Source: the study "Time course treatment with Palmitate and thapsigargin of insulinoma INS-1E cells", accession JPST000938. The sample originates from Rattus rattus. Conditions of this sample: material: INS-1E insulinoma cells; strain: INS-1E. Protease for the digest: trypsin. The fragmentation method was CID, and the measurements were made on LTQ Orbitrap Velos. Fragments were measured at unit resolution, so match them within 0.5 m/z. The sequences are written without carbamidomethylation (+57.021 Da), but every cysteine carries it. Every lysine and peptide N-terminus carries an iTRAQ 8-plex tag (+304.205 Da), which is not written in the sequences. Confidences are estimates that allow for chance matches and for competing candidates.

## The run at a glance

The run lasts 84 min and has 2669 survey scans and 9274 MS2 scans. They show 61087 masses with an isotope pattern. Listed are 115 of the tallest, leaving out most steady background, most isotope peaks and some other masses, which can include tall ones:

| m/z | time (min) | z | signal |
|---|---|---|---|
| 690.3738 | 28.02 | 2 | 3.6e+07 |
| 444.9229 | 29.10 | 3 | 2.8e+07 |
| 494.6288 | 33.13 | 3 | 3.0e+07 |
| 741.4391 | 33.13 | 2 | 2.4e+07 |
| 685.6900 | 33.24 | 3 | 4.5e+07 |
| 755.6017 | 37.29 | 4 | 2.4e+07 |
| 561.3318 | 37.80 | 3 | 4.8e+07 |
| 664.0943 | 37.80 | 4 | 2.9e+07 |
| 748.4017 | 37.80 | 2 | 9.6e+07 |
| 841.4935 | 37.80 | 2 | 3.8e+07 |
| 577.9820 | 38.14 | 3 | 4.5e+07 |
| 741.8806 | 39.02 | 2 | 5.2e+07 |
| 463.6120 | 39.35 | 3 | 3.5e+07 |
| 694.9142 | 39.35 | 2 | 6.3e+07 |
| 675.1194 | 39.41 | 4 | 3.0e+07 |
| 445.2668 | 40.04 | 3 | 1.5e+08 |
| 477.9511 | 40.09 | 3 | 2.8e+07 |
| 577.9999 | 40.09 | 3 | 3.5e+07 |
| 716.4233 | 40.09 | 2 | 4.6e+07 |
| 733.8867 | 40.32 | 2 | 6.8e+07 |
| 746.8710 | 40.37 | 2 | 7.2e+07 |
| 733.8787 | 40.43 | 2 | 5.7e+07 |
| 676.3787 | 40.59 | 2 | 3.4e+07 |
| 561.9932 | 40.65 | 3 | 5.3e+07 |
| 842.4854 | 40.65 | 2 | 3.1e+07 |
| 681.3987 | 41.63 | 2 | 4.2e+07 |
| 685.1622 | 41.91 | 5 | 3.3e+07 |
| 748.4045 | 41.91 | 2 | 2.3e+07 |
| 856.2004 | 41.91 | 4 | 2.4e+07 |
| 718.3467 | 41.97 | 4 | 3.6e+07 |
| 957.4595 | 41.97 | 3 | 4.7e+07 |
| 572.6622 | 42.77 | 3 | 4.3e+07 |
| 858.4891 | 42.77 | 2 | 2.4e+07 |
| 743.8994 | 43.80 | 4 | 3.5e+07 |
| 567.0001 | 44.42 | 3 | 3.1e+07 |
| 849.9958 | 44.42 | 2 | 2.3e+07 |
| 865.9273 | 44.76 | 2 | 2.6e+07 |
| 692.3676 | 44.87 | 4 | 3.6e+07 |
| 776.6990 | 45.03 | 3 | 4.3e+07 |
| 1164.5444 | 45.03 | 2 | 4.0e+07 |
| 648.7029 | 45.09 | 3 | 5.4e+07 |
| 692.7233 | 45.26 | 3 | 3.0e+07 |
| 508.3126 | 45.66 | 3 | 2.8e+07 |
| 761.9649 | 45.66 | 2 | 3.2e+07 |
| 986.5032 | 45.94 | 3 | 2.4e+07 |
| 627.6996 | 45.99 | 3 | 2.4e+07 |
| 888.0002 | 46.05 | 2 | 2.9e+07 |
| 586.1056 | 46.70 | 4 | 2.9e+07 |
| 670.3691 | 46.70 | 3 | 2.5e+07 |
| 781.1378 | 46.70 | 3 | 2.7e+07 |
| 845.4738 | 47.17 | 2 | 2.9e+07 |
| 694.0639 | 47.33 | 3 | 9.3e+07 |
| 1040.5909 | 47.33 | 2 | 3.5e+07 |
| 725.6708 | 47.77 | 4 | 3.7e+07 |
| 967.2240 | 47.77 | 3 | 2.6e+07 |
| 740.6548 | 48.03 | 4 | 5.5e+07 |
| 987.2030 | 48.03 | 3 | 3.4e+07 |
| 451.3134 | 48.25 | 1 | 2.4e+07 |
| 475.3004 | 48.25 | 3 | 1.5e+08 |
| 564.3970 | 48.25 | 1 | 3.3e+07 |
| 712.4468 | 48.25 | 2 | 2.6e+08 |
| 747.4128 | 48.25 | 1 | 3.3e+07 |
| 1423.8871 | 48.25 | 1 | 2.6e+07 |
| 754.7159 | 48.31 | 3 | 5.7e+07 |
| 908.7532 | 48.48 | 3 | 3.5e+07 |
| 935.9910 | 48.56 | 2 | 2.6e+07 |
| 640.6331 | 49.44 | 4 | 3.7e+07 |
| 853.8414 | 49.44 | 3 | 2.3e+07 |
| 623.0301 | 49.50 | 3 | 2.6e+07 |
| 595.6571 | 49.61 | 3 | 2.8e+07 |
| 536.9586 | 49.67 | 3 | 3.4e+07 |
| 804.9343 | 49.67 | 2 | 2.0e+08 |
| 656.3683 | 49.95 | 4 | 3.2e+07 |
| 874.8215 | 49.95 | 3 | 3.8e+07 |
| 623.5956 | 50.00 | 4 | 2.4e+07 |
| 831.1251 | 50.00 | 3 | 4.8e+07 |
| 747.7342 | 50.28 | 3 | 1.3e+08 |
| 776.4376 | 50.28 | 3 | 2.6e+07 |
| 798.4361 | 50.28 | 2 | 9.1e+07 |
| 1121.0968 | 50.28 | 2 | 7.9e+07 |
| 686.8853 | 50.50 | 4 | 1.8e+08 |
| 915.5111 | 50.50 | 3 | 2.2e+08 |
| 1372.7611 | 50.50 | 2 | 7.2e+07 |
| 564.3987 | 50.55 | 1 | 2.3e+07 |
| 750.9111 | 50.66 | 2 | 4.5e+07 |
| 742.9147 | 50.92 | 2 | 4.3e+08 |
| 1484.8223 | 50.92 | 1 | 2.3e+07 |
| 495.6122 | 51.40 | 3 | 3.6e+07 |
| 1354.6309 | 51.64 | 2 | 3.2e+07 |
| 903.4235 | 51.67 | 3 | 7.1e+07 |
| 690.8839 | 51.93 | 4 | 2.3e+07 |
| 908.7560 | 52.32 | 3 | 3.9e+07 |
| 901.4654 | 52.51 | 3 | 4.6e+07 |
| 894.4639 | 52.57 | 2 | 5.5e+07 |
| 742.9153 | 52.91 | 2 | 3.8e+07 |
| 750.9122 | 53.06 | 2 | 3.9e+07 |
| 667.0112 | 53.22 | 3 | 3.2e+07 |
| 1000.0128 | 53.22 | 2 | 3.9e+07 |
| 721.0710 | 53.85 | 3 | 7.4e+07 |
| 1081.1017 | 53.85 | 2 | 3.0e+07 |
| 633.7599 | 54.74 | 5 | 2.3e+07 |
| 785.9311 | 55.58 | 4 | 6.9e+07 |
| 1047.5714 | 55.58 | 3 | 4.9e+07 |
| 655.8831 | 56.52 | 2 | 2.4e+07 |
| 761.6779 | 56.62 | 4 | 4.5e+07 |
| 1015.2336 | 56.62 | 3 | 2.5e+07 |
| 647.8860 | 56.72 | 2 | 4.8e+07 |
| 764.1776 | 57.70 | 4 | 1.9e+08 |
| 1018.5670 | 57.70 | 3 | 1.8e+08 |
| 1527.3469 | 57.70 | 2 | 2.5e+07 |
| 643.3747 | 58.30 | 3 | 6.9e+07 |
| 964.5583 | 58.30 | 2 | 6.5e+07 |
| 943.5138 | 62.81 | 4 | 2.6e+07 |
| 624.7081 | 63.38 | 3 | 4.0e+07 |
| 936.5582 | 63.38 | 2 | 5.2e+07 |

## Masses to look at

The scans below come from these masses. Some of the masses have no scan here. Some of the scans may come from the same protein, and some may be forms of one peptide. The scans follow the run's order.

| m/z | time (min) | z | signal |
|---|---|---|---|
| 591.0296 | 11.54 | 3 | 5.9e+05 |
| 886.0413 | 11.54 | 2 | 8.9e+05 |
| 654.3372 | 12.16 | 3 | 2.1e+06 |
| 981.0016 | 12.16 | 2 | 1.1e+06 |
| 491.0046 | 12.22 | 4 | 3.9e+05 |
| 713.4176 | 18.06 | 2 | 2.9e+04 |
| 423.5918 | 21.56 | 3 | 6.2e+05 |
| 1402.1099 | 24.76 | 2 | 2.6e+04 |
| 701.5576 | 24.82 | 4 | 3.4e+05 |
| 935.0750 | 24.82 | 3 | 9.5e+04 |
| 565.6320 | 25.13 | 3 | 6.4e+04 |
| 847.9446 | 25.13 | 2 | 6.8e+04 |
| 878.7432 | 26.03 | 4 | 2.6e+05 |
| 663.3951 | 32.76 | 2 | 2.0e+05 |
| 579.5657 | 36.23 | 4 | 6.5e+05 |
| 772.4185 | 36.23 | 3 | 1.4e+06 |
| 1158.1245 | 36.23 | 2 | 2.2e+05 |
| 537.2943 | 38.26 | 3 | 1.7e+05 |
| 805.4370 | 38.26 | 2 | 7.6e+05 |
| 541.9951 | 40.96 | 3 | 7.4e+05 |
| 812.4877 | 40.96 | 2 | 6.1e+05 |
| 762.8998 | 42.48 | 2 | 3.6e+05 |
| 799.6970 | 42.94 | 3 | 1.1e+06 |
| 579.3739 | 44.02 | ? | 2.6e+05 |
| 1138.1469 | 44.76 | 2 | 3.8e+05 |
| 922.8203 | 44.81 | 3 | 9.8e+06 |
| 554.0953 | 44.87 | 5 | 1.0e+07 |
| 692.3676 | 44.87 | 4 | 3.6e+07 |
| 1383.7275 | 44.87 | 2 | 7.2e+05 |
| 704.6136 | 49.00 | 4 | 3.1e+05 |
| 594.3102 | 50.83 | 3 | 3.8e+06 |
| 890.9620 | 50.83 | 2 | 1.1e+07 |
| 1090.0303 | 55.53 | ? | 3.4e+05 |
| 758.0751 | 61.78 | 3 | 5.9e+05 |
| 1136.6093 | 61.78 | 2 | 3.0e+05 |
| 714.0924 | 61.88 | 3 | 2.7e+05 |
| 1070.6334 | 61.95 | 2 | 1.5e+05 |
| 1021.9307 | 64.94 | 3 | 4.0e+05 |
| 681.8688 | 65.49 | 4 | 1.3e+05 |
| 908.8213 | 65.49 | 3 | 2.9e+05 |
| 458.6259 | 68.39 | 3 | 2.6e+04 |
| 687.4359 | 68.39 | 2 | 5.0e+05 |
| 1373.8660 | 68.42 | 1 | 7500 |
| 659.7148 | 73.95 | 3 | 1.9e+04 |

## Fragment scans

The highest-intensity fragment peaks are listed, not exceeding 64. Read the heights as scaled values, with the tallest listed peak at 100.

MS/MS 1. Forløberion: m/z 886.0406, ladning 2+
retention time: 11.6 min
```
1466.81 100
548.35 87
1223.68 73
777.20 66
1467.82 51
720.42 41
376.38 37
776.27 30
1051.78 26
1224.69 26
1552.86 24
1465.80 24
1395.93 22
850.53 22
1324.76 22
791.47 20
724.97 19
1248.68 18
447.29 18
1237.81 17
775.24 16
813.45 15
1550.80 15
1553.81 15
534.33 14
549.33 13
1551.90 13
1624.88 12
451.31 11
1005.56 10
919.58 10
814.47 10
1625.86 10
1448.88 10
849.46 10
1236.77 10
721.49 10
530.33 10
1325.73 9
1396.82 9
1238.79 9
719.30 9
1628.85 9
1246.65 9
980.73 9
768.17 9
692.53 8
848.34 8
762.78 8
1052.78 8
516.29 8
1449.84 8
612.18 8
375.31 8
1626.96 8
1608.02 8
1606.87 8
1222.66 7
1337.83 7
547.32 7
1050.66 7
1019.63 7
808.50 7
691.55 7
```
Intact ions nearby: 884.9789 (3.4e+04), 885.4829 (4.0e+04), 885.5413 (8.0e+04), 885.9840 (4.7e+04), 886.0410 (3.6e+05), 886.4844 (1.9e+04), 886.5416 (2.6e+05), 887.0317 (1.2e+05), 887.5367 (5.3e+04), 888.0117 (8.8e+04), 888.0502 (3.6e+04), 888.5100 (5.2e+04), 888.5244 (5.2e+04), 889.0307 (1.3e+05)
Proposed sequence: AASGEAKPK
ID confidence: very strong, 99%
Annotated peaks: 451.31 y1, 548.35 y2, 980.73 y3, 1051.78 y4, 1237.81 y6, 1324.76 y7, 1395.93 y8, 376.38 b1, 447.29 b2, 534.33 b3, 720.42 b5, 791.47 b6, 1223.68 b7, 530.33 y2-H2O, 516.29 b3-H2O, 549.33 y2 M+1, 721.49 b5 M+1, 1052.78 y4 M+1, 1224.69 b7 M+1, 1238.79 y6 M+1, 1325.73 y7 M+1, 1396.82 y8 M+1

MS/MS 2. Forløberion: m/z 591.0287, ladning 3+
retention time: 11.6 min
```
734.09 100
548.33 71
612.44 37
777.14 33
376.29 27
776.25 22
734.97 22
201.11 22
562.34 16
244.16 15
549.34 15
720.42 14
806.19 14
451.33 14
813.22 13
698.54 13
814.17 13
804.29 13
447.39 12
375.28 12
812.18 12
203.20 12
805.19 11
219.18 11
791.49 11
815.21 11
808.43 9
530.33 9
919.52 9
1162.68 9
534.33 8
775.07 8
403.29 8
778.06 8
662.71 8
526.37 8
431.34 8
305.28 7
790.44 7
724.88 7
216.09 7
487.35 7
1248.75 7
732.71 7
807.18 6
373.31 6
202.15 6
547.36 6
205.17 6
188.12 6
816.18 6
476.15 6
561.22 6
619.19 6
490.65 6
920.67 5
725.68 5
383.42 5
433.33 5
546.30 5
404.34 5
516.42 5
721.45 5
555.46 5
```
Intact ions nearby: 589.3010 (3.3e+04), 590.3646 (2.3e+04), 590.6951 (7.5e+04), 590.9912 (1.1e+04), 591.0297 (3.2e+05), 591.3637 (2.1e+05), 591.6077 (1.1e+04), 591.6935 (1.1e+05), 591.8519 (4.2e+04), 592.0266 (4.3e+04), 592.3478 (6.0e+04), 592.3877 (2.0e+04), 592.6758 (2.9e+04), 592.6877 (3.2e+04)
Same neutral mass as scan 1, at another charge and at about the same time. The peaks in common include scan 1's b1, b2, b3, b5, b6, y1 and y2.
Proposed sequence: AASGEAKPK
ID confidence: very strong, 99%
Annotated peaks: 451.33 y1, 548.33 y2, 526.37 y4 2+, 698.54 y8 2+, 376.29 b1, 447.39 b2, 534.33 b3, 720.42 b5, 791.49 b6, 612.44 b7 2+, 433.33 y1-H2O, 530.33 y2-H2O, 516.42 b3-H2O, 549.34 y2 M+1, 721.45 b5 M+1

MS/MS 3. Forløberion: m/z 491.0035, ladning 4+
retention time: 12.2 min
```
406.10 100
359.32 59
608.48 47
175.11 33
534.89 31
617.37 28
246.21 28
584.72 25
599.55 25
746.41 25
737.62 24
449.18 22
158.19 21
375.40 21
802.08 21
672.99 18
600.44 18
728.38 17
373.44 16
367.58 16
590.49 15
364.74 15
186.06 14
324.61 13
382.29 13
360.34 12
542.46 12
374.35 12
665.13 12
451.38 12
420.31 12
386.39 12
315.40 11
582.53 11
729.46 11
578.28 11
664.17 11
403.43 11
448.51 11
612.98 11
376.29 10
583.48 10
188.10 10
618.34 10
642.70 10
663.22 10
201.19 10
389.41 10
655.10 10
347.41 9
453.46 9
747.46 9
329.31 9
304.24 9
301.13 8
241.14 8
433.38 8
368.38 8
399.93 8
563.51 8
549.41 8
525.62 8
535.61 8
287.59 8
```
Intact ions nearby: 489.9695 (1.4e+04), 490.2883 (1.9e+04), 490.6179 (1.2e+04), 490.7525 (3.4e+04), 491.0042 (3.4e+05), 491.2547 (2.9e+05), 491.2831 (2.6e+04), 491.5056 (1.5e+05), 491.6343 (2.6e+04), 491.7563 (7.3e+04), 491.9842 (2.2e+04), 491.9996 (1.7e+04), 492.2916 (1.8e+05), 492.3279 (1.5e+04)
Proposed sequence: RRQPEEDEEELAR
ID confidence: very strong, 99%
Annotated peaks: 175.11 y1, 246.21 y2, 359.32 y3, 617.37 y5, 746.41 y6, 608.48 b7 2+, 406.10 b7 3+, 737.62 b9 2+, 802.08 b10 2+, 534.89 b10 3+, 433.38 a1, 672.99 y11 2+ or b8 2+, 360.34 y3 M+1, 618.34 y5 M+1, 747.46 y6 M+1

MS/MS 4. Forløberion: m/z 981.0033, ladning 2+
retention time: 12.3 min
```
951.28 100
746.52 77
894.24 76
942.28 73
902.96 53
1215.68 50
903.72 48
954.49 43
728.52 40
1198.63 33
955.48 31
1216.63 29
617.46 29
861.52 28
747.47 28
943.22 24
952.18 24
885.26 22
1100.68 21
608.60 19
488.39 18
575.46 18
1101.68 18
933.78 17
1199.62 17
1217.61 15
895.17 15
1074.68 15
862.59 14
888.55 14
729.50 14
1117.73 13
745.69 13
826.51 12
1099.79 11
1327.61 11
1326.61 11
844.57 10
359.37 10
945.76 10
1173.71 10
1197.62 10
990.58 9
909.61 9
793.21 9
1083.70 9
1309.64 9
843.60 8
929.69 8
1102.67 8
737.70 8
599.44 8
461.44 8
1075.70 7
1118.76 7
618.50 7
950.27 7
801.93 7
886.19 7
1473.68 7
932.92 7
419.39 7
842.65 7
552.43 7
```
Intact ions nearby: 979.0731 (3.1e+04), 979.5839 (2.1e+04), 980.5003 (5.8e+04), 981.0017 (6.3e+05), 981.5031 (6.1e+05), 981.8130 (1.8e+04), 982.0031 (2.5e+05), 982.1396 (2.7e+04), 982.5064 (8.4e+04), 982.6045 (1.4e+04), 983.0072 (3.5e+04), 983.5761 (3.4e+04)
Same neutral mass as scan 3, in a different charge state and at about the same time. Shared peaks include that scan's b9 2+, b10 2+, y3 and y6.
Proposed sequence: RRQPEEDEEELAR
ID confidence: very strong, 99%
Annotated peaks: 359.37 y3, 488.39 y4, 746.52 y6, 861.52 y7, 990.58 y8, 1216.63 y10, 461.44 b1, 745.69 b3, 842.65 b4, 1100.68 b6, 1215.68 b7, 1473.68 b9, 737.70 b9 2+, 801.93 b10 2+, 894.24 b12 2+, 1327.61 y11-NH3, 728.52 b3-NH3, 1083.70 b6-NH3, 617.46 y5 or b2, 1198.63 b7-NH3 or y10-H2O, 729.50 b3-NH3 M+1, 747.47 y6 M+1, 862.59 y7 M+1, 1101.68 b6 M+1, 1217.61 y10 M+1

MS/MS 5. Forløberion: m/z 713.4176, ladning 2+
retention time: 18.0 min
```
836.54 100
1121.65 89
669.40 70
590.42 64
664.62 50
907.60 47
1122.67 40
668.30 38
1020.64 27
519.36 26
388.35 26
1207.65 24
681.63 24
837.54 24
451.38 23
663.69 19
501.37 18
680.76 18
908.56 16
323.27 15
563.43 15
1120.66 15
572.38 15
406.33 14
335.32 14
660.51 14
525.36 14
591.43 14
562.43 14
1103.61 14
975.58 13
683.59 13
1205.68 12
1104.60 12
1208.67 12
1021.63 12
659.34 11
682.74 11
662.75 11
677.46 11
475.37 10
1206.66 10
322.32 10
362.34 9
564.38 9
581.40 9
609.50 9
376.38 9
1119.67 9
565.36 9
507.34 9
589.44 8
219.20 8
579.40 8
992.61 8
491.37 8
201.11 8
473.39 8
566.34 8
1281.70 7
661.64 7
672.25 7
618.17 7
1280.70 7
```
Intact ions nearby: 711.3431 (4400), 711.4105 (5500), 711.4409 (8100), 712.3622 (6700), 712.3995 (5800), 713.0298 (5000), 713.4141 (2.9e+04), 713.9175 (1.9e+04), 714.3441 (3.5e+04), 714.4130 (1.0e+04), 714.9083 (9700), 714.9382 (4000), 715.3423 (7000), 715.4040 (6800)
Proposed sequence: TIAPCQK
ID confidence: moderate, 75%
Annotated peaks: 451.38 y1, 579.40 y2, 836.54 y4, 907.60 y5, 1020.64 y6, 406.33 b1, 519.36 b2, 590.42 b3, 975.58 b6, 501.37 b2-H2O, 572.38 b3-H2O, 669.40 b4-H2O, 491.37 a2, 562.43 a3 or y2-NH3, 591.43 b3 M+1, 837.54 y4 M+1, 908.56 y5 M+1, 1021.63 y6 M+1

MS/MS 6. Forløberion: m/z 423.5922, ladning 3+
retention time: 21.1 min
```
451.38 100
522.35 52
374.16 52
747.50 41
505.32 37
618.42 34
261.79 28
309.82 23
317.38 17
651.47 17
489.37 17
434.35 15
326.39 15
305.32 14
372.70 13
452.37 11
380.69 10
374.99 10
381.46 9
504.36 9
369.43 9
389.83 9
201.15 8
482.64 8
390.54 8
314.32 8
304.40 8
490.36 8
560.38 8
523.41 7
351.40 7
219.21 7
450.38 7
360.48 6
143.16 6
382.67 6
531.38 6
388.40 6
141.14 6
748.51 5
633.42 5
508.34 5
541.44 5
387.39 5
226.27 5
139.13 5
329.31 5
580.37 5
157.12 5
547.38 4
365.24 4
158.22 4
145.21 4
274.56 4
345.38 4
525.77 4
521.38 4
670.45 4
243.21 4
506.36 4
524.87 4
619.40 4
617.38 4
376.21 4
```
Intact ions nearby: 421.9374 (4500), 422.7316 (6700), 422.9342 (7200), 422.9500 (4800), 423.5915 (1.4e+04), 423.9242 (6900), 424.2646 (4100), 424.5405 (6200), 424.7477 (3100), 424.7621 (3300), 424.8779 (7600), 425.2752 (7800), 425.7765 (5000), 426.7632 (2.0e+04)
Proposed sequence: FPVVFLSR
ID confidence: moderate, 70%
Annotated peaks: 522.35 y4, 261.79 y4 2+, 747.50 b4, 374.16 b4 2+, 531.38 b2-H2O, 521.38 a2, 504.36 b6 2+ or y4-H2O, 523.41 y4 M+1, 748.51 b4 M+1

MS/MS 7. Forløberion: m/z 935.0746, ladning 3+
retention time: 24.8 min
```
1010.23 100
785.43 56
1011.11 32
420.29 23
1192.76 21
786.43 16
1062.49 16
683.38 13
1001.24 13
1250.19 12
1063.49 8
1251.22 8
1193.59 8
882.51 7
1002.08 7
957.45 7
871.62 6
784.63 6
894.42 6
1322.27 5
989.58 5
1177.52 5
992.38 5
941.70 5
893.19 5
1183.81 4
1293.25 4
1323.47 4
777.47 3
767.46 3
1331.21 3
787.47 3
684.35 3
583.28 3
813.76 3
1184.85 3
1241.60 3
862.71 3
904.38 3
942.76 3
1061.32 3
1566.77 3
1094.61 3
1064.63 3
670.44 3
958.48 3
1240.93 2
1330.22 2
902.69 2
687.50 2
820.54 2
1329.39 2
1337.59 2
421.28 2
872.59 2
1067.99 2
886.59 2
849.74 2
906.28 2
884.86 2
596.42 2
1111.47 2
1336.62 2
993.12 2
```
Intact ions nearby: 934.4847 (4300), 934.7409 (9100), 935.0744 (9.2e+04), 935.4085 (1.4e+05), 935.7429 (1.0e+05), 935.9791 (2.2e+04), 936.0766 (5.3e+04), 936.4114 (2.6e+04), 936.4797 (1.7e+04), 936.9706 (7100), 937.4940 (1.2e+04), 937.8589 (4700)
Proposed sequence: DYSDHPSGGSYRDSYESYGNSR
ID confidence: very strong, 99%
Annotated peaks: 596.42 y5, 683.38 y6, 1062.49 y9, 1177.52 y10, 1010.23 y18 2+, 1192.76 y21 2+, 420.29 b1, 583.28 b2, 670.44 b3, 785.43 b4, 957.45 y8-H2O, 1001.24 y18-H2O 2+, 767.46 b4-H2O, 894.42 a5, 421.28 b1 M+1, 684.35 y6 M+1, 786.43 b4 M+1, 1063.49 y9 M+1

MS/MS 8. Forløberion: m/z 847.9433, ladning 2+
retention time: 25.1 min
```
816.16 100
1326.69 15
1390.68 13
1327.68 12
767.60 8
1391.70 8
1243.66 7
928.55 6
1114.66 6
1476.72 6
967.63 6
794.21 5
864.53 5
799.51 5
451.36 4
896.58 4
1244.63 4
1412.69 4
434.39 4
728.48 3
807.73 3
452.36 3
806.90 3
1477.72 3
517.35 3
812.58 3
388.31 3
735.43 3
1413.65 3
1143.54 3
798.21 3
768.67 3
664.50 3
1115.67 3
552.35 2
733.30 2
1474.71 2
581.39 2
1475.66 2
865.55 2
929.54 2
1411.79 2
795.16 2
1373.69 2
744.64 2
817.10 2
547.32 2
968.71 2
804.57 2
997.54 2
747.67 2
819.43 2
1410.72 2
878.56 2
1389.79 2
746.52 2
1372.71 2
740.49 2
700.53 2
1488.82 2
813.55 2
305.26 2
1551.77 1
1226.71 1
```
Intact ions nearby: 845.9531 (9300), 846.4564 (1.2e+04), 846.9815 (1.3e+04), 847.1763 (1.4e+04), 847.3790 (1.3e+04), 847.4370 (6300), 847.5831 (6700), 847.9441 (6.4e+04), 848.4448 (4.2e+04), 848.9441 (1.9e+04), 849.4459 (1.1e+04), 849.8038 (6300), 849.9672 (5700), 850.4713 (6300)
Proposed sequence: M[Oxidation]EFAESQTK
ID confidence: very strong, 99%
Annotated peaks: 451.36 y1, 552.35 y2, 767.60 y4, 896.58 y5, 967.63 y6, 1114.66 y7, 1243.66 y8, 452.36 b1, 581.39 b2, 728.48 b3, 799.51 b4, 928.55 b5, 1143.54 b7, 1244.63 b8, 434.39 y1-NH3, 878.56 y5-H2O, 997.54 b6-H2O, 768.67 y4 M+1, 929.54 b5 M+1, 968.71 y6 M+1

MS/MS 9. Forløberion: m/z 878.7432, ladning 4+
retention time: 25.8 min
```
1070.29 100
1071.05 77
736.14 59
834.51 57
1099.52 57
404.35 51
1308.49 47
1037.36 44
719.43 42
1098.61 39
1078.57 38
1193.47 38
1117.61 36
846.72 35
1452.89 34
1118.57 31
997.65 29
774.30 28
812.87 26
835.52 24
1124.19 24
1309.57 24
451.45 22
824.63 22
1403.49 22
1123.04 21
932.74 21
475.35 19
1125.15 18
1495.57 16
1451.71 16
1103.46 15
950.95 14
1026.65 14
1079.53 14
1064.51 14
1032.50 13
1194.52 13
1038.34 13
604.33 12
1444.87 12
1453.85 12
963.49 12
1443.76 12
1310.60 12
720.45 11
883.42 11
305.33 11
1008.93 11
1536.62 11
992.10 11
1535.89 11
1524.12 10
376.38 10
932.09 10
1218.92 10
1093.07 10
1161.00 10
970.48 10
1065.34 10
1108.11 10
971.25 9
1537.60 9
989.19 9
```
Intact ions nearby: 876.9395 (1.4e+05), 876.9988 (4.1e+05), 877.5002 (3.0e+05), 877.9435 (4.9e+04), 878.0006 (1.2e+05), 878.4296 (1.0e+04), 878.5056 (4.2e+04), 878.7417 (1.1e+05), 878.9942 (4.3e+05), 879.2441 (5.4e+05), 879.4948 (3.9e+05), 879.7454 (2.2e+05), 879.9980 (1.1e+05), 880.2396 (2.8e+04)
Proposed sequence: MDTDVVVLTTGVLVLITMLPM[Dioxidation]IPQSGK
ID confidence: very weak, 30%
Annotated peaks: 451.45 y1, 1193.47 y8, 719.43 y10 2+, 883.42 y13 2+, 932.74 y14 2+, 989.19 y15 2+, 1117.61 y18 2+, 1064.51 b7, 1535.89 b12, 1065.34 b7 M+1, 1194.52 y8 M+1

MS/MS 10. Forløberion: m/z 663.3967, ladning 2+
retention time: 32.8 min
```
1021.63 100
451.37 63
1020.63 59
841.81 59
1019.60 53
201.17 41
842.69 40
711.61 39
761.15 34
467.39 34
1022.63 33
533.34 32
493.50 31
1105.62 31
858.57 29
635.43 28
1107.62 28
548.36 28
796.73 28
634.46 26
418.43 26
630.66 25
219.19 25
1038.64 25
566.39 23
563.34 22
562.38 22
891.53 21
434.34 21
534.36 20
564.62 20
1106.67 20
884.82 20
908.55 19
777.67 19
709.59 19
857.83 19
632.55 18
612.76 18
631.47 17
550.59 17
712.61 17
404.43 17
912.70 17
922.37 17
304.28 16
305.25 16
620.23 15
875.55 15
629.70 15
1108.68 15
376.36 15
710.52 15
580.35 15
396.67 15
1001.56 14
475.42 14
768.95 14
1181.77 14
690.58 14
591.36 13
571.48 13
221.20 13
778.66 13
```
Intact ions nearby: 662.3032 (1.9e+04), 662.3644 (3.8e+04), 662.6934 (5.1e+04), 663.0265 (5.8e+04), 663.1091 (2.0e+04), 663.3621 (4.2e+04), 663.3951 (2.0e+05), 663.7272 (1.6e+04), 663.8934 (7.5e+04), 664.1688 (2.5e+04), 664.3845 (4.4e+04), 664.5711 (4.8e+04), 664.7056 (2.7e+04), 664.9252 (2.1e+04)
Proposed sequence: IGSESPK
ID confidence: weak, 45%
Other contenders: LGSESPK, weak, 45%
These differ only by I and L, which have the same mass.
Annotated peaks, taking the likeliest candidate: 451.37 y1, 548.36 y2, 635.43 y3, 908.55 y6, 418.43 b1, 475.42 b2, 562.38 b3, 875.55 b6, 434.34 y1-NH3, 891.53 y6-NH3

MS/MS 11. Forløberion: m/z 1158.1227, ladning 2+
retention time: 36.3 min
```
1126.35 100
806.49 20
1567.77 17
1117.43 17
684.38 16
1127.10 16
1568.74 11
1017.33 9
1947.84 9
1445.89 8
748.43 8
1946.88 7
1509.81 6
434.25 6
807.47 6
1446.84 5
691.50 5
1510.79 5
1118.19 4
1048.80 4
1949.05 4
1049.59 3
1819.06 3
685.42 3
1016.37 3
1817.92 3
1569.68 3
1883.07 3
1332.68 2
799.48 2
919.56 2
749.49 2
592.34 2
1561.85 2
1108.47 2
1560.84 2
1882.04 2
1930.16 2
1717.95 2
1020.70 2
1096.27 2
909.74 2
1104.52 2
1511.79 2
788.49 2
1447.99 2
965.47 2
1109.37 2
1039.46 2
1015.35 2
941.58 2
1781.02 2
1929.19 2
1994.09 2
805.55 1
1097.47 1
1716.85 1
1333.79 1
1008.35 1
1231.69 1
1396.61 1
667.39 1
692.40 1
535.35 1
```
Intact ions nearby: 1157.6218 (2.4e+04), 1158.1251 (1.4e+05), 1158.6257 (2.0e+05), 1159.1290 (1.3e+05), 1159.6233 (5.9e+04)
Proposed sequence: ETGVDLTKDNM[Oxidation]ALQR
ID confidence: very strong, 99%
Annotated peaks: 748.43 y6, 1509.81 y10, 434.25 b1, 535.35 b2, 592.34 b3, 691.50 b4, 806.49 b5, 919.56 b6, 1567.77 b9, 1883.07 b12-NH3, 692.40 b4 M+1, 749.49 y6 M+1, 807.47 b5 M+1, 1510.79 y10 M+1, 1568.74 b9 M+1

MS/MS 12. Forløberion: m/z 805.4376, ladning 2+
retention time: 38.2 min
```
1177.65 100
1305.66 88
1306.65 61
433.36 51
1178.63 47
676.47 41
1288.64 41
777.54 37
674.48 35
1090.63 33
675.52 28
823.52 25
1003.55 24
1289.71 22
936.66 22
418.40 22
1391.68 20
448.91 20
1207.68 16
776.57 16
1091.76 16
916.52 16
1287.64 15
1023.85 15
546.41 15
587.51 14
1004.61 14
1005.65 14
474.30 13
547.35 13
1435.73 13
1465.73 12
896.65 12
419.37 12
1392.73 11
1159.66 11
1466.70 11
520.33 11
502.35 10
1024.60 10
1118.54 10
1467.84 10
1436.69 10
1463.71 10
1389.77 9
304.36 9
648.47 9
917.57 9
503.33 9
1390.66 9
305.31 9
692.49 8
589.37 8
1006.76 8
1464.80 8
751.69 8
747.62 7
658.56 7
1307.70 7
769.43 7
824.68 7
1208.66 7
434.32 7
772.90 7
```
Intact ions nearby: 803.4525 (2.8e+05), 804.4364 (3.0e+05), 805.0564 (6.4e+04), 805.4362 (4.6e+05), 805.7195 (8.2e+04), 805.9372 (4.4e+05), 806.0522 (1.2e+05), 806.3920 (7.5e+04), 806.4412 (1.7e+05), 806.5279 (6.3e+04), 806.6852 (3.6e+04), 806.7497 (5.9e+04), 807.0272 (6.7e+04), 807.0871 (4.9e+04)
Proposed sequence: QSSSEISLAVER
ID confidence: very strong, 99%
Annotated peaks: 304.36 y2, 474.30 y4, 587.51 y5, 674.48 y6, 916.52 y8, 1003.55 y9, 1090.63 y10, 1177.65 y11, 433.36 b1, 520.33 b2, 823.52 b5, 936.66 b6, 1207.68 b9, 1435.73 b11, 769.43 y7-H2O, 1159.66 y11-H2O, 502.35 b2-H2O, 676.47 b4-H2O, 434.32 b1 M+1, 824.68 b5 M+1, 917.57 y8 M+1, 1004.61 y9 M+1, 1091.76 y10 M+1, 1178.63 y11 M+1, 1208.66 b9 M+1, 1436.69 b11 M+1

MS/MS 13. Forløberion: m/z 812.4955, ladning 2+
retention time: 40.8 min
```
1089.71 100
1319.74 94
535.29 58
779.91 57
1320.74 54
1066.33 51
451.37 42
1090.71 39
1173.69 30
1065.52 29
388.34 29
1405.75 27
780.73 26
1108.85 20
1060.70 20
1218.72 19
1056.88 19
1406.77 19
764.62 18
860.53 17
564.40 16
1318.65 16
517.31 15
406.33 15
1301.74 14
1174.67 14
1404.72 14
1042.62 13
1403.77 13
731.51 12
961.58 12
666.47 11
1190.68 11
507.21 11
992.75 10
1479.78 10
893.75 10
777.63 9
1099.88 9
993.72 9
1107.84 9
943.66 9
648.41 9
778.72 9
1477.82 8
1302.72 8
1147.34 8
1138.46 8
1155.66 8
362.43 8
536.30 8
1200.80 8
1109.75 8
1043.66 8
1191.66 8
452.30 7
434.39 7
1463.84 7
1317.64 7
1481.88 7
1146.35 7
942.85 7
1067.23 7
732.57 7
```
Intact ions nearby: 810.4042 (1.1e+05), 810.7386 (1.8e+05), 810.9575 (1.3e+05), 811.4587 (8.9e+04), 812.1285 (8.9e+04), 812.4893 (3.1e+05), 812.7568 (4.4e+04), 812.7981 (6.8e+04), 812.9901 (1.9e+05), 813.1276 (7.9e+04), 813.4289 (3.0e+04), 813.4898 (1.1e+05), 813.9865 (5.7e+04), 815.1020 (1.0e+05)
Proposed sequence: TEPVETVLK
ID confidence: very strong, 99%
Annotated peaks: 451.37 y1, 564.40 y2, 764.62 y4, 893.75 y5, 992.75 y6, 1089.71 y7, 1218.72 y8, 406.33 b1, 535.29 b2, 731.51 b4, 860.53 b5, 961.58 b6, 1060.70 b7, 1173.69 b8, 434.39 y1-NH3, 1200.80 y8-H2O, 517.31 b2-H2O, 1042.62 b7-H2O, 1155.66 b8-H2O, 507.21 a2, 452.30 y1 M+1, 536.30 b2 M+1, 732.57 b4 M+1, 1043.66 b7-H2O M+1, 1090.71 y7 M+1, 1174.67 b8 M+1

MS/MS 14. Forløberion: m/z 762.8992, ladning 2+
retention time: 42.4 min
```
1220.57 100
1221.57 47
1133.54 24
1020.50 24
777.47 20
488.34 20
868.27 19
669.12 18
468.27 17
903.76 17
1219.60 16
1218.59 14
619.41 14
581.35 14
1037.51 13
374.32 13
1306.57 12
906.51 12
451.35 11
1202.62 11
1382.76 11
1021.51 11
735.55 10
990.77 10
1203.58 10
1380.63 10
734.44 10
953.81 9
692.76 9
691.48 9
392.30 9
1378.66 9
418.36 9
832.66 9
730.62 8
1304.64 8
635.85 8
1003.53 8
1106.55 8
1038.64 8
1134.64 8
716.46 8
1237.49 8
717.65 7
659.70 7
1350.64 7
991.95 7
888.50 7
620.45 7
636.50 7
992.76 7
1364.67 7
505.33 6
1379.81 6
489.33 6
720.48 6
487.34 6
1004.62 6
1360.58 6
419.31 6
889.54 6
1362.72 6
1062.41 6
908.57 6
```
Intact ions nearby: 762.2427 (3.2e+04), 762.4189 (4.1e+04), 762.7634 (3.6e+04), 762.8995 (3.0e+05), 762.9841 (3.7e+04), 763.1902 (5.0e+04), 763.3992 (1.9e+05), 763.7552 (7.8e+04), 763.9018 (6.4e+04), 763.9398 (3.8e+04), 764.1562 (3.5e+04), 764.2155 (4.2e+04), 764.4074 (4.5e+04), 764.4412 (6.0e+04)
Proposed sequence: SLNECESLLR
ID confidence: very strong, 99%
Annotated peaks: 488.34 y4, 777.47 y6, 906.51 y7, 1020.50 y8, 1133.54 y9, 392.30 b1, 505.33 b2, 619.41 b3, 908.57 b5, 1037.51 b6, 1237.49 b8, 1350.64 b9, 888.50 y7-H2O, 487.34 b2-H2O, 1106.55 b7-H2O, 1219.60 b8-H2O, 1220.57 b8-NH3, 720.48 a4, 489.33 y4 M+1, 620.45 b3 M+1, 1021.51 y8 M+1, 1038.64 b6 M+1, 1134.64 y9 M+1, 1221.57 b8-NH3 M+1

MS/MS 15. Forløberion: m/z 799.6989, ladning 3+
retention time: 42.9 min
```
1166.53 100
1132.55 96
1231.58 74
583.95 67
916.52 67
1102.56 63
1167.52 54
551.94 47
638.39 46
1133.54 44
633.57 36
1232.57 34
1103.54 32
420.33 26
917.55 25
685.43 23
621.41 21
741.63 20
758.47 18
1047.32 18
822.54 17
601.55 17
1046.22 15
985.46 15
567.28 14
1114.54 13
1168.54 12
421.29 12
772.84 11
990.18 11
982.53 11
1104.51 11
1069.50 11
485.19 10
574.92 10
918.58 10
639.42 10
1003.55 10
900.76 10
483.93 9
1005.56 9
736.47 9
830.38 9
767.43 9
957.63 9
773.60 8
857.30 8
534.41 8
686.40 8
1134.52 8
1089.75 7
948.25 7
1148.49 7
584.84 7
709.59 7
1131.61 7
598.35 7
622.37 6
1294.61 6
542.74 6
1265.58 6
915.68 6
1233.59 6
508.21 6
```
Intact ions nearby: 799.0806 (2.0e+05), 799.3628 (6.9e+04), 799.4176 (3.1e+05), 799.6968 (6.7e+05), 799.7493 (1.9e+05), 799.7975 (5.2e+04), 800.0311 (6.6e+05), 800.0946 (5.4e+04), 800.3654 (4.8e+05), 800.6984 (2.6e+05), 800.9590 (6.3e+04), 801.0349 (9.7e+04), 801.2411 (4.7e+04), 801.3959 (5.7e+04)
Proposed sequence: DFAYDSEVPSCHSIYM[Oxidation]R
ID confidence: very strong, 99%
Annotated peaks: 485.19 y3, 598.35 y4, 685.43 y5, 822.54 y6, 982.53 y7, 1069.50 y8, 1166.53 y9, 583.95 y9 2+, 1265.58 y10, 633.57 y10 2+, 741.63 y12 2+, 420.33 b1, 567.28 b2, 638.39 b3, 916.52 b5, 1003.55 b6, 1132.55 b7, 1231.58 b8, 857.30 b12 2+, 900.76 b13 2+, 1148.49 y9-H2O, 574.92 y9-H2O 2+, 985.46 b6-H2O, 1114.54 b7-H2O, 639.42 b3 M+1, 686.40 y5 M+1, 917.55 b5 M+1, 1133.54 b7 M+1, 1167.52 y9 M+1, 1232.57 b8 M+1

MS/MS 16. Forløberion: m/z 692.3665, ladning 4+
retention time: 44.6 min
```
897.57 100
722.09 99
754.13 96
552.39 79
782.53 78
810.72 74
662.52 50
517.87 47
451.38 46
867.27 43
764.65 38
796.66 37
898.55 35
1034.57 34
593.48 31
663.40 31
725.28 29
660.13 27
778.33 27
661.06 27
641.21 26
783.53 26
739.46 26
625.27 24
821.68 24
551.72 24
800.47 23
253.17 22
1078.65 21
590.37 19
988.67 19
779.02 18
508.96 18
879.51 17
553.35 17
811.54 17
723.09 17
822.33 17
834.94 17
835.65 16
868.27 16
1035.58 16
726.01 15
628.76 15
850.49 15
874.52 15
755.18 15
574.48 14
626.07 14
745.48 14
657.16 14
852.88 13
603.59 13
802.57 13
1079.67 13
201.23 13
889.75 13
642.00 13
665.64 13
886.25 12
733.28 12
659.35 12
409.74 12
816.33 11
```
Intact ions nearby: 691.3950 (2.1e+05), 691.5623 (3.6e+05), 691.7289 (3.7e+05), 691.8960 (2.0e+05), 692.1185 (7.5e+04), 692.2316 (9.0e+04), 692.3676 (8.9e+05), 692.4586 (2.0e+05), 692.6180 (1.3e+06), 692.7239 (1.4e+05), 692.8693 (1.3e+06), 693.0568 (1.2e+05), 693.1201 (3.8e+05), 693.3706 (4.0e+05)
Proposed sequence: ERVEAVNM[Oxidation]AEGIIHDTETK
ID confidence: very strong, 99%
Annotated peaks: 451.38 y1, 552.39 y2, 782.53 y4, 897.57 y5, 1034.57 y6, 517.87 y6 2+, 574.48 y7 2+, 659.35 y9 2+, 590.37 b2, 409.74 b4 2+, 988.67 b6, 754.13 b11 2+, 810.72 b12 2+, 867.27 b13 2+, 662.52 b15 3+, 879.51 y5-H2O, 800.47 b4-H2O, 553.35 y2 M+1, 783.53 y4 M+1, 898.55 y5 M+1, 1035.58 y6 M+1

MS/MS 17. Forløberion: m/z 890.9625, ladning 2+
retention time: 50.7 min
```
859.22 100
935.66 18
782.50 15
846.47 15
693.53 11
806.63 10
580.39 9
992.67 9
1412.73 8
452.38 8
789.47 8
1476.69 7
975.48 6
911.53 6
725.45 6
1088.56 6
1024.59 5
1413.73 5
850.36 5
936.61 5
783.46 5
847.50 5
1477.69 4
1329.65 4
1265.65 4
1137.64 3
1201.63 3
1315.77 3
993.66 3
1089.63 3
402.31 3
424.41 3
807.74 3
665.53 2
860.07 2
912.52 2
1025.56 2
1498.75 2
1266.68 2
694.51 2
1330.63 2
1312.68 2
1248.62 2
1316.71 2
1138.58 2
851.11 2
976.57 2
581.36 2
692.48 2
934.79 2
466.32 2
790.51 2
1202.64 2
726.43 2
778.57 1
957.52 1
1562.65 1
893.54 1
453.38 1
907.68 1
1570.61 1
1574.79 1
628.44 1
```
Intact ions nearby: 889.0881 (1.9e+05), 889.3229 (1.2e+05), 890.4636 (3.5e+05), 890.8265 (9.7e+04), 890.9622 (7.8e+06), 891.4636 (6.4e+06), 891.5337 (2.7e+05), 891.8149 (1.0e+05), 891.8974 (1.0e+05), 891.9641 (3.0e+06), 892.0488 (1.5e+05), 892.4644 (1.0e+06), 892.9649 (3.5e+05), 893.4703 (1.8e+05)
Proposed sequence: FQLLEGPPESM[Oxidation]GR
ID confidence: very strong, 99%
Annotated peaks: 466.32 y4, 789.47 y7, 846.47 y8, 975.48 y9, 1088.56 y10, 1201.63 y11, 1329.65 y12, 452.38 b1, 580.39 b2, 693.53 b3, 806.63 b4, 935.66 b5, 992.67 b6, 1315.77 b9, 957.52 y9-H2O, 424.41 a1, 665.53 a3, 453.38 b1 M+1, 581.36 b2 M+1, 694.51 b3 M+1, 790.51 y7 M+1, 807.74 b4 M+1, 847.50 y8 M+1, 936.61 b5 M+1, 976.57 y9 M+1, 993.66 b6 M+1, 1202.64 y11 M+1, 1316.71 b9 M+1, 1330.63 y12 M+1

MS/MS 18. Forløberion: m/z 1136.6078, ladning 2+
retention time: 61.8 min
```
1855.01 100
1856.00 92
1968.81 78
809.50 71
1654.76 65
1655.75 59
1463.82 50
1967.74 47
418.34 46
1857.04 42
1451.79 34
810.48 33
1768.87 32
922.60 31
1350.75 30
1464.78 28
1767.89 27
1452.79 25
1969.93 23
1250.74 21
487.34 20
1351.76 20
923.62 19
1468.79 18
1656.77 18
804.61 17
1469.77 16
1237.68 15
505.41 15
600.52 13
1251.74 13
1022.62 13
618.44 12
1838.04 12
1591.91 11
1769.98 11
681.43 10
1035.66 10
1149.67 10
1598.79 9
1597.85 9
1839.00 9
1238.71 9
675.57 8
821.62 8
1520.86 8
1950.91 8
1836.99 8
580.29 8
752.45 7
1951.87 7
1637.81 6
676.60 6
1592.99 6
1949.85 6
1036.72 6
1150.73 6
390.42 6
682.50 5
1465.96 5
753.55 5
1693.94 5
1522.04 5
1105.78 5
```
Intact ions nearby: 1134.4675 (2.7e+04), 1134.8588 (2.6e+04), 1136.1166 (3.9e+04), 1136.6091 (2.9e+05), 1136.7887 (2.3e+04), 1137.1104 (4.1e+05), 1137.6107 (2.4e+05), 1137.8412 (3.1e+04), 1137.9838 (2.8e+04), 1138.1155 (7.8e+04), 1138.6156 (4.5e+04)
Proposed sequence: LSLGEW[Dioxidation]TNLIGATYIER
ID confidence: strong, 90%
Annotated peaks: 580.29 y4, 681.43 y5, 752.45 y6, 809.50 y7, 922.60 y8, 1035.66 y9, 1149.67 y10, 1250.74 y11, 1468.79 y12, 1597.85 y13, 1654.76 y14, 1767.89 y15, 1855.01 y16, 418.34 b1, 505.41 b2, 618.44 b3, 675.57 b4, 804.61 b5, 1022.62 b6, 1237.68 b8, 1350.75 b9, 1463.82 b10, 1520.86 b11, 1591.91 b12, 1451.79 y12-NH3, 1637.81 y14-NH3, 1836.99 y16-H2O, 487.34 b2-H2O, 600.52 b3-H2O, 1105.78 b7-H2O, 1838.04 b14-H2O, 390.42 a1, 682.50 y5 M+1, 810.48 y7 M+1, 923.62 y8 M+1, 1036.72 y9 M+1, 1150.73 y10 M+1, 1238.71 b8 M+1, 1251.74 y11 M+1, 1351.76 b9 M+1, 1452.79 y12-NH3 M+1, 1464.78 b10 M+1, 1469.77 y12 M+1, 1522.04 b11 M+1, 1592.99 b12 M+1, 1598.79 y13 M+1, 1655.75 y14 M+1, 1768.87 y15 M+1

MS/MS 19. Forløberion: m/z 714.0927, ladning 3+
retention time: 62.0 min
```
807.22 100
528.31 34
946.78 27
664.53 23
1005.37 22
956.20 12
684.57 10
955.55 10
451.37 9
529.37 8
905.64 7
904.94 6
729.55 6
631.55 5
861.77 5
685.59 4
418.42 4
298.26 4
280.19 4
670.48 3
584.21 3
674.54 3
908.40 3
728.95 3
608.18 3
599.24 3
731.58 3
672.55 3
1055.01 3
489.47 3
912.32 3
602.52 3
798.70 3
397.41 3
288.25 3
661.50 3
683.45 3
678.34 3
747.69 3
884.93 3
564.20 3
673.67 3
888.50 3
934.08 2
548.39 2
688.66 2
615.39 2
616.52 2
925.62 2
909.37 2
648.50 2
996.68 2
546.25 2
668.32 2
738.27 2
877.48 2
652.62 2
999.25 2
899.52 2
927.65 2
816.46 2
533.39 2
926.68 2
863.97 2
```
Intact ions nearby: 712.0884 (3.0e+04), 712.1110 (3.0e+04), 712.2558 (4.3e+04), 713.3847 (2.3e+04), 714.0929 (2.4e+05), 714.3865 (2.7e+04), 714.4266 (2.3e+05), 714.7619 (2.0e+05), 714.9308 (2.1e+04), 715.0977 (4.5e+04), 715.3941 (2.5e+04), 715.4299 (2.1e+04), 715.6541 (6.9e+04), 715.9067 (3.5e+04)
Proposed sequence: IALENQLEQLRPVTVL
ID confidence: very strong, 99%
Annotated peaks: 528.31 y5, 684.57 y6, 925.62 y8, 648.50 y11 2+, 418.42 b1, 489.47 b2, 602.52 b3, 731.58 b4, 807.22 b11 2+, 1005.37 b15 2+, 946.78 b14-H2O 2+, 955.55 b6-H2O or b14 2+, 529.37 y5 M+1, 685.59 y6 M+1

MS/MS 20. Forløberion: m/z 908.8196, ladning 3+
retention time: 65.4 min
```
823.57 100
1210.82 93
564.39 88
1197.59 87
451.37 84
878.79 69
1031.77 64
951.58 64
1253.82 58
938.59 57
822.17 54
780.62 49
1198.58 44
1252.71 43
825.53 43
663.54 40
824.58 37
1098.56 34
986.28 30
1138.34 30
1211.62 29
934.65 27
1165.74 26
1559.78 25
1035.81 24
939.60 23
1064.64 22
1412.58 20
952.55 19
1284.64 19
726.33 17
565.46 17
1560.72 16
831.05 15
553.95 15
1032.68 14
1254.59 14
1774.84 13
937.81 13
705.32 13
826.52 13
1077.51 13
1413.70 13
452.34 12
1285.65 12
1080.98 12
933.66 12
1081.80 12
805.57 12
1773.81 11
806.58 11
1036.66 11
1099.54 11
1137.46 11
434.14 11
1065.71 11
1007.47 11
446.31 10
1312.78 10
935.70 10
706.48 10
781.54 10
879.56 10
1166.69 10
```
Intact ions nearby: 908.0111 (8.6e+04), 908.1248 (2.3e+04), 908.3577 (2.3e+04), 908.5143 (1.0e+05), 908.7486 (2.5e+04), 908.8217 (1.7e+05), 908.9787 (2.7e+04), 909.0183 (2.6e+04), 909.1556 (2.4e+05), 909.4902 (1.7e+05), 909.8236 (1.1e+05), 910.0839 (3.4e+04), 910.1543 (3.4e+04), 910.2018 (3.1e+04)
Proposed sequence: EYEVLCVSQFTLQCVLK
ID confidence: very strong, 99%
Annotated peaks: 451.37 y1, 564.39 y2, 663.54 y3, 823.57 y4, 951.58 y5, 1064.64 y6, 1165.74 y7, 1312.78 y8, 726.33 b3, 825.53 b4, 938.59 b5, 1098.56 b6, 1197.59 b7, 1284.64 b8, 1559.78 b10, 780.62 b10 2+, 831.05 b11 2+, 1773.81 b12, 1031.77 b14 2+, 1080.98 b15 2+, 933.66 y5-H2O, 934.65 y5-NH3, 822.17 b11-H2O 2+, 452.34 y1 M+1, 565.46 y2 M+1, 824.58 y4 M+1, 826.52 b4 M+1, 935.70 y5-NH3 M+1, 939.60 b5 M+1, 952.55 y5 M+1, 1065.71 y6 M+1, 1099.54 b6 M+1, 1166.69 y7 M+1, 1198.58 b7 M+1, 1285.65 b8 M+1, 1560.72 b10 M+1, 1774.84 b12 M+1

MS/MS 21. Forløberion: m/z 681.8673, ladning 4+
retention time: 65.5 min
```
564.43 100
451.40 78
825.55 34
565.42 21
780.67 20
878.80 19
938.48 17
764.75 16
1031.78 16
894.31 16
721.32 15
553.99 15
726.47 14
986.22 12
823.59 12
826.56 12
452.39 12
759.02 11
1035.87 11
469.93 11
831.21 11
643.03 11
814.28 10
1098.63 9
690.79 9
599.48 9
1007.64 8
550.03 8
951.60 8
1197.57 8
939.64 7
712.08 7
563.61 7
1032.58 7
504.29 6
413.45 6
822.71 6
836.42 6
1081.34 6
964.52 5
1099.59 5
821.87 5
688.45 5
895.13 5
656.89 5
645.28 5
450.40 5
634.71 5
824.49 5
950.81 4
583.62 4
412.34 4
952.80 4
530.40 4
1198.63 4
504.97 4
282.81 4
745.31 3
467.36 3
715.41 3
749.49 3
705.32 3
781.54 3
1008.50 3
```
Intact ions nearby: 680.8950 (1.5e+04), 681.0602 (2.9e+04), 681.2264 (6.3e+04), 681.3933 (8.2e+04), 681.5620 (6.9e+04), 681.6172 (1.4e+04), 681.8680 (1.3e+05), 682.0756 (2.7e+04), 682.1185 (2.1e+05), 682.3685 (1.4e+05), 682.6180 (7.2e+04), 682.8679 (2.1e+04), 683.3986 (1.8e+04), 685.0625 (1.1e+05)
The same neutral mass as scan 20, in a different charge state and at about the same time. Shared peaks include that scan's b6, b7, b10 2+, b11 2+, b14 2+, y1, y2 and y4.
Proposed sequence: EYEVLCVSQFTLQCVLK
ID confidence: very strong, 99%
Annotated peaks: 451.40 y1, 564.43 y2, 282.81 y2 2+, 823.59 y4, 412.34 y4 2+, 656.89 y8 2+, 721.32 y9 2+, 764.75 y10 2+, 814.28 y11 2+, 894.31 y12 2+, 950.81 y13 2+, 726.47 b3, 825.55 b4, 938.48 b5, 469.93 b5 2+, 1098.63 b6, 550.03 b6 2+, 1197.57 b7, 599.48 b7 2+, 643.03 b8 2+, 780.67 b10 2+, 831.21 b11 2+, 1031.78 b14 2+, 878.80 b12-H2O 2+, 452.39 y1 M+1, 565.42 y2 M+1, 824.49 y4 M+1, 826.56 b4 M+1, 939.64 b5 M+1, 1099.59 b6 M+1, 1198.63 b7 M+1

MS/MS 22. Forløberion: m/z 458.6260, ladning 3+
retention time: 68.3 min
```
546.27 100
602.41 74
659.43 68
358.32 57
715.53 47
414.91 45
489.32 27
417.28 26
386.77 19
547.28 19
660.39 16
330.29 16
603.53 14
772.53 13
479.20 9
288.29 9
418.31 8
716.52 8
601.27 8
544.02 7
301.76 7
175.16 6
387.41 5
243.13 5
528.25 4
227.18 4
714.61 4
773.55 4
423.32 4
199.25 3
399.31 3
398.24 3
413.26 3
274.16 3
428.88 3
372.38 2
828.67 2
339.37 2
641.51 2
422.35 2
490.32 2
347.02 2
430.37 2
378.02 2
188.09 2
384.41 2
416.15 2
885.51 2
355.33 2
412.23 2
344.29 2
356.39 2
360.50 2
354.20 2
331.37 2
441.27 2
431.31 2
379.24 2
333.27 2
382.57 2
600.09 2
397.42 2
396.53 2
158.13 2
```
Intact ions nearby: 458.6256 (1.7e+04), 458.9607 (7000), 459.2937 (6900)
Proposed sequence: LAIILEELR
ID confidence: very strong, 99%
Annotated peaks: 175.16 y1, 288.29 y2, 417.28 y3, 546.27 y4, 659.43 y5, 330.29 y5 2+, 772.53 y6, 386.77 y6 2+, 489.32 b2, 602.41 b3, 715.53 b4, 358.32 b4 2+, 828.67 b5, 414.91 b5 2+, 544.02 b7 2+, 399.31 y3-H2O, 479.20 y8 2+ or b6 2+, 490.32 b2 M+1, 547.28 y4 M+1, 603.53 b3 M+1, 660.39 y5 M+1, 716.52 b4 M+1, 773.55 y6 M+1

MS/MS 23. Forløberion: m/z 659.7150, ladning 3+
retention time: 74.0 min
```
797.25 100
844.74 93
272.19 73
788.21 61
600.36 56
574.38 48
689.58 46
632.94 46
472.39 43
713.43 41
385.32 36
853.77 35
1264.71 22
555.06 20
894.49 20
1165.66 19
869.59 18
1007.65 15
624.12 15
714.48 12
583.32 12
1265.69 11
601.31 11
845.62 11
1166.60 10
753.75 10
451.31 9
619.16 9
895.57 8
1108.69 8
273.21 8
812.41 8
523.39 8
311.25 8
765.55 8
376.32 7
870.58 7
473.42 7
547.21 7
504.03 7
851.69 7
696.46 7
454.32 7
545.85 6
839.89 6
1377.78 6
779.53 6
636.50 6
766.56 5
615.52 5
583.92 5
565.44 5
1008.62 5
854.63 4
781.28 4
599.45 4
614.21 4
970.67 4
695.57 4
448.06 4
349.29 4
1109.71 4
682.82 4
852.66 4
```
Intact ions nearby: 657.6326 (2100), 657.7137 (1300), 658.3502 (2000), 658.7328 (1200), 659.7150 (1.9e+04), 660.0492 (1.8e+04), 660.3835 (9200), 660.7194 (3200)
Proposed sequence: AFLEELTGVLQSLPR
ID confidence: very strong, 99%
Annotated peaks: 272.19 y2, 385.32 y3, 472.39 y4, 600.36 y5, 713.43 y6, 812.41 y7, 869.59 y8, 970.67 y9, 376.32 b1, 523.39 b2, 636.50 b3, 765.55 b4, 894.49 b5, 1007.65 b6, 1108.69 b7, 555.06 b7 2+, 1165.66 b8, 1264.71 b9, 632.94 b9 2+, 1377.78 b10, 689.58 b10 2+, 753.75 b11 2+, 797.25 b12 2+, 853.77 b13 2+, 454.32 y4-H2O, 696.46 y6-NH3, 545.85 b7-H2O 2+, 574.38 b8-H2O 2+, 624.12 b9-H2O 2+, 788.21 b12-H2O 2+, 844.74 b13-H2O 2+, 583.32 b8 2+ or y5-NH3, 473.42 y4 M+1, 601.31 y5 M+1, 714.48 y6 M+1, 766.56 b4 M+1, 870.58 y8 M+1, 895.57 b5 M+1, 1008.62 b6 M+1, 1109.71 b7 M+1, 1166.60 b8 M+1, 1265.69 b9 M+1

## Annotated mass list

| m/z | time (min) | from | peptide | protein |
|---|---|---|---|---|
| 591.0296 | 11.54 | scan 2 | AASGEAKPK | H1-4 |
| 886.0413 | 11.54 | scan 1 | AASGEAKPK | H1-4 |
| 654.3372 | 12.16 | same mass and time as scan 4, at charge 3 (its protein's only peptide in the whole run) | RRQPEEDEEELAR | Ap3d1 (rests on one peptide) |
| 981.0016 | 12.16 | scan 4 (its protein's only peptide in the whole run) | RRQPEEDEEELAR | Ap3d1 (rests on one peptide) |
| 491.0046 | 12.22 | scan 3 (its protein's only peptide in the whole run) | RRQPEEDEEELAR | Ap3d1 (rests on one peptide) |
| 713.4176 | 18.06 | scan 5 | TIAPCQK (uncertain) | Hspa9, if the peptide is right |
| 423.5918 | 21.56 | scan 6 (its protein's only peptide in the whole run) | FPVVFLSR (uncertain) | RCG24220, isoform CRA_a (A6KAF9), if the peptide is right (rests on one peptide) |
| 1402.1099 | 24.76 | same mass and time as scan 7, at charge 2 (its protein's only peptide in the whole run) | DYSDHPSGGSYRDSYESYGNSR | Rbmx (rests on one peptide) |
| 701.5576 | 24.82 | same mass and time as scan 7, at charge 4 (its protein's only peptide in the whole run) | DYSDHPSGGSYRDSYESYGNSR | Rbmx (rests on one peptide) |
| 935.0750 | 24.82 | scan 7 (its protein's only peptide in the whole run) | DYSDHPSGGSYRDSYESYGNSR | Rbmx (rests on one peptide) |
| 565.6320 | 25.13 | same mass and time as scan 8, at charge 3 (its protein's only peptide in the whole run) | M[Oxidation]EFAESQTK | Pre-mRNA-splicing factor CWC22 homolog (A0ABK0LKE9) (rests on one peptide) |
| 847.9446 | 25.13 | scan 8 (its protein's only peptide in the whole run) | M[Oxidation]EFAESQTK | Pre-mRNA-splicing factor CWC22 homolog (A0ABK0LKE9) (rests on one peptide) |
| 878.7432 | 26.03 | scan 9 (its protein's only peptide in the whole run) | MDTDVVVLTTGVLVLITMLPM[Dioxidation]IPQSGK (only a guess) | Tsc1, if the peptide is right (rests on one peptide) |
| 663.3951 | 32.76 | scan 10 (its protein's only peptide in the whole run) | IGSESPK (I or L uncertain) | Wdfy4 (rests on one peptide) |
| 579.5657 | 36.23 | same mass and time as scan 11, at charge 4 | ETGVDLTKDNM[Oxidation]ALQR | Hspa9 |
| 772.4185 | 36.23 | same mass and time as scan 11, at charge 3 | ETGVDLTKDNM[Oxidation]ALQR | Hspa9 |
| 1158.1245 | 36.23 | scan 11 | ETGVDLTKDNM[Oxidation]ALQR | Hspa9 |
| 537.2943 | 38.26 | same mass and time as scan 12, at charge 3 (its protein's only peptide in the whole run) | QSSSEISLAVER | Prrc2a (rests on one peptide) |
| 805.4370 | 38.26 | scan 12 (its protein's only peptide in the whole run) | QSSSEISLAVER | Prrc2a (rests on one peptide) |
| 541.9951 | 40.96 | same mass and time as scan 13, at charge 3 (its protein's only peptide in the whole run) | TEPVETVLK | Ptgr3 (rests on one peptide) |
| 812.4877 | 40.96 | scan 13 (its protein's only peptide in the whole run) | TEPVETVLK | Ptgr3 (rests on one peptide) |
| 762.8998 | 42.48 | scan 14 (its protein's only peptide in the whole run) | SLNECESLLR | Dlg5 (rests on one peptide) |
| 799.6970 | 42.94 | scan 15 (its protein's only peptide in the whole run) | DFAYDSEVPSCHSIYM[Oxidation]R | Etv1 (rests on one peptide) |
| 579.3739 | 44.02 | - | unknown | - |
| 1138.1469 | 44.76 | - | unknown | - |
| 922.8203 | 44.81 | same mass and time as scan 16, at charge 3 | ERVEAVNM[Oxidation]AEGIIHDTETK | Hspa9 |
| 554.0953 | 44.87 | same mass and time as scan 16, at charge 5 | ERVEAVNM[Oxidation]AEGIIHDTETK | Hspa9 |
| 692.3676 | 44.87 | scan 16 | ERVEAVNM[Oxidation]AEGIIHDTETK | Hspa9 |
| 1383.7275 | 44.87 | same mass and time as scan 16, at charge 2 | ERVEAVNM[Oxidation]AEGIIHDTETK | Hspa9 |
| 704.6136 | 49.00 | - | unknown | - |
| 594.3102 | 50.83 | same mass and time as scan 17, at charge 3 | FQLLEGPPESM[Oxidation]GR | Gdi1 |
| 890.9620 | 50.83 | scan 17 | FQLLEGPPESM[Oxidation]GR | Gdi1 |
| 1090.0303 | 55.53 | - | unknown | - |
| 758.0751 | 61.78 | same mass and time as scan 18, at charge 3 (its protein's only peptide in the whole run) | LSLGEW[Dioxidation]TNLIGATYIER | Thnsl1 (rests on one peptide) |
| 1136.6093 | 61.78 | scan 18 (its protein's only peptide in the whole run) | LSLGEW[Dioxidation]TNLIGATYIER | Thnsl1 (rests on one peptide) |
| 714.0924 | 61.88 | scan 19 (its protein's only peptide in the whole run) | IALENQLEQLRPVTVL | Reps2 (rests on one peptide) |
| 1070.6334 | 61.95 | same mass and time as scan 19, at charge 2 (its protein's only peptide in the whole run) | IALENQLEQLRPVTVL | Reps2 (rests on one peptide) |
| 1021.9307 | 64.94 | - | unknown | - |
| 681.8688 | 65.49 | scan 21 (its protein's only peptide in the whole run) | EYEVLCVSQFTLQCVLK | Dtd1 (rests on one peptide) |
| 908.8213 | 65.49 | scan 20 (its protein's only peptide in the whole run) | EYEVLCVSQFTLQCVLK | Dtd1 (rests on one peptide) |
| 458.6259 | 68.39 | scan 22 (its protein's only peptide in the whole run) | LAIILEELR | Tmcc3 (rests on one peptide) |
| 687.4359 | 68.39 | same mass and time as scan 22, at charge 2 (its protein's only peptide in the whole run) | LAIILEELR | Tmcc3 (rests on one peptide) |
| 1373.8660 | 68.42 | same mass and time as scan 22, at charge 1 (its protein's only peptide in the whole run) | LAIILEELR | Tmcc3 (rests on one peptide) |
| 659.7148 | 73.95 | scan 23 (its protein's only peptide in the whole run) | AFLEELTGVLQSLPR | Stk11ip (rests on one peptide) |

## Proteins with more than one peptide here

- Scans 11 and 16: 2 peptides of Stress-70 protein, mitochondrial (Hspa9, P48721, Rattus norvegicus). These scans cover residues 293-307 and 577-595 of its 679 residues. Scan 5 may belong here too.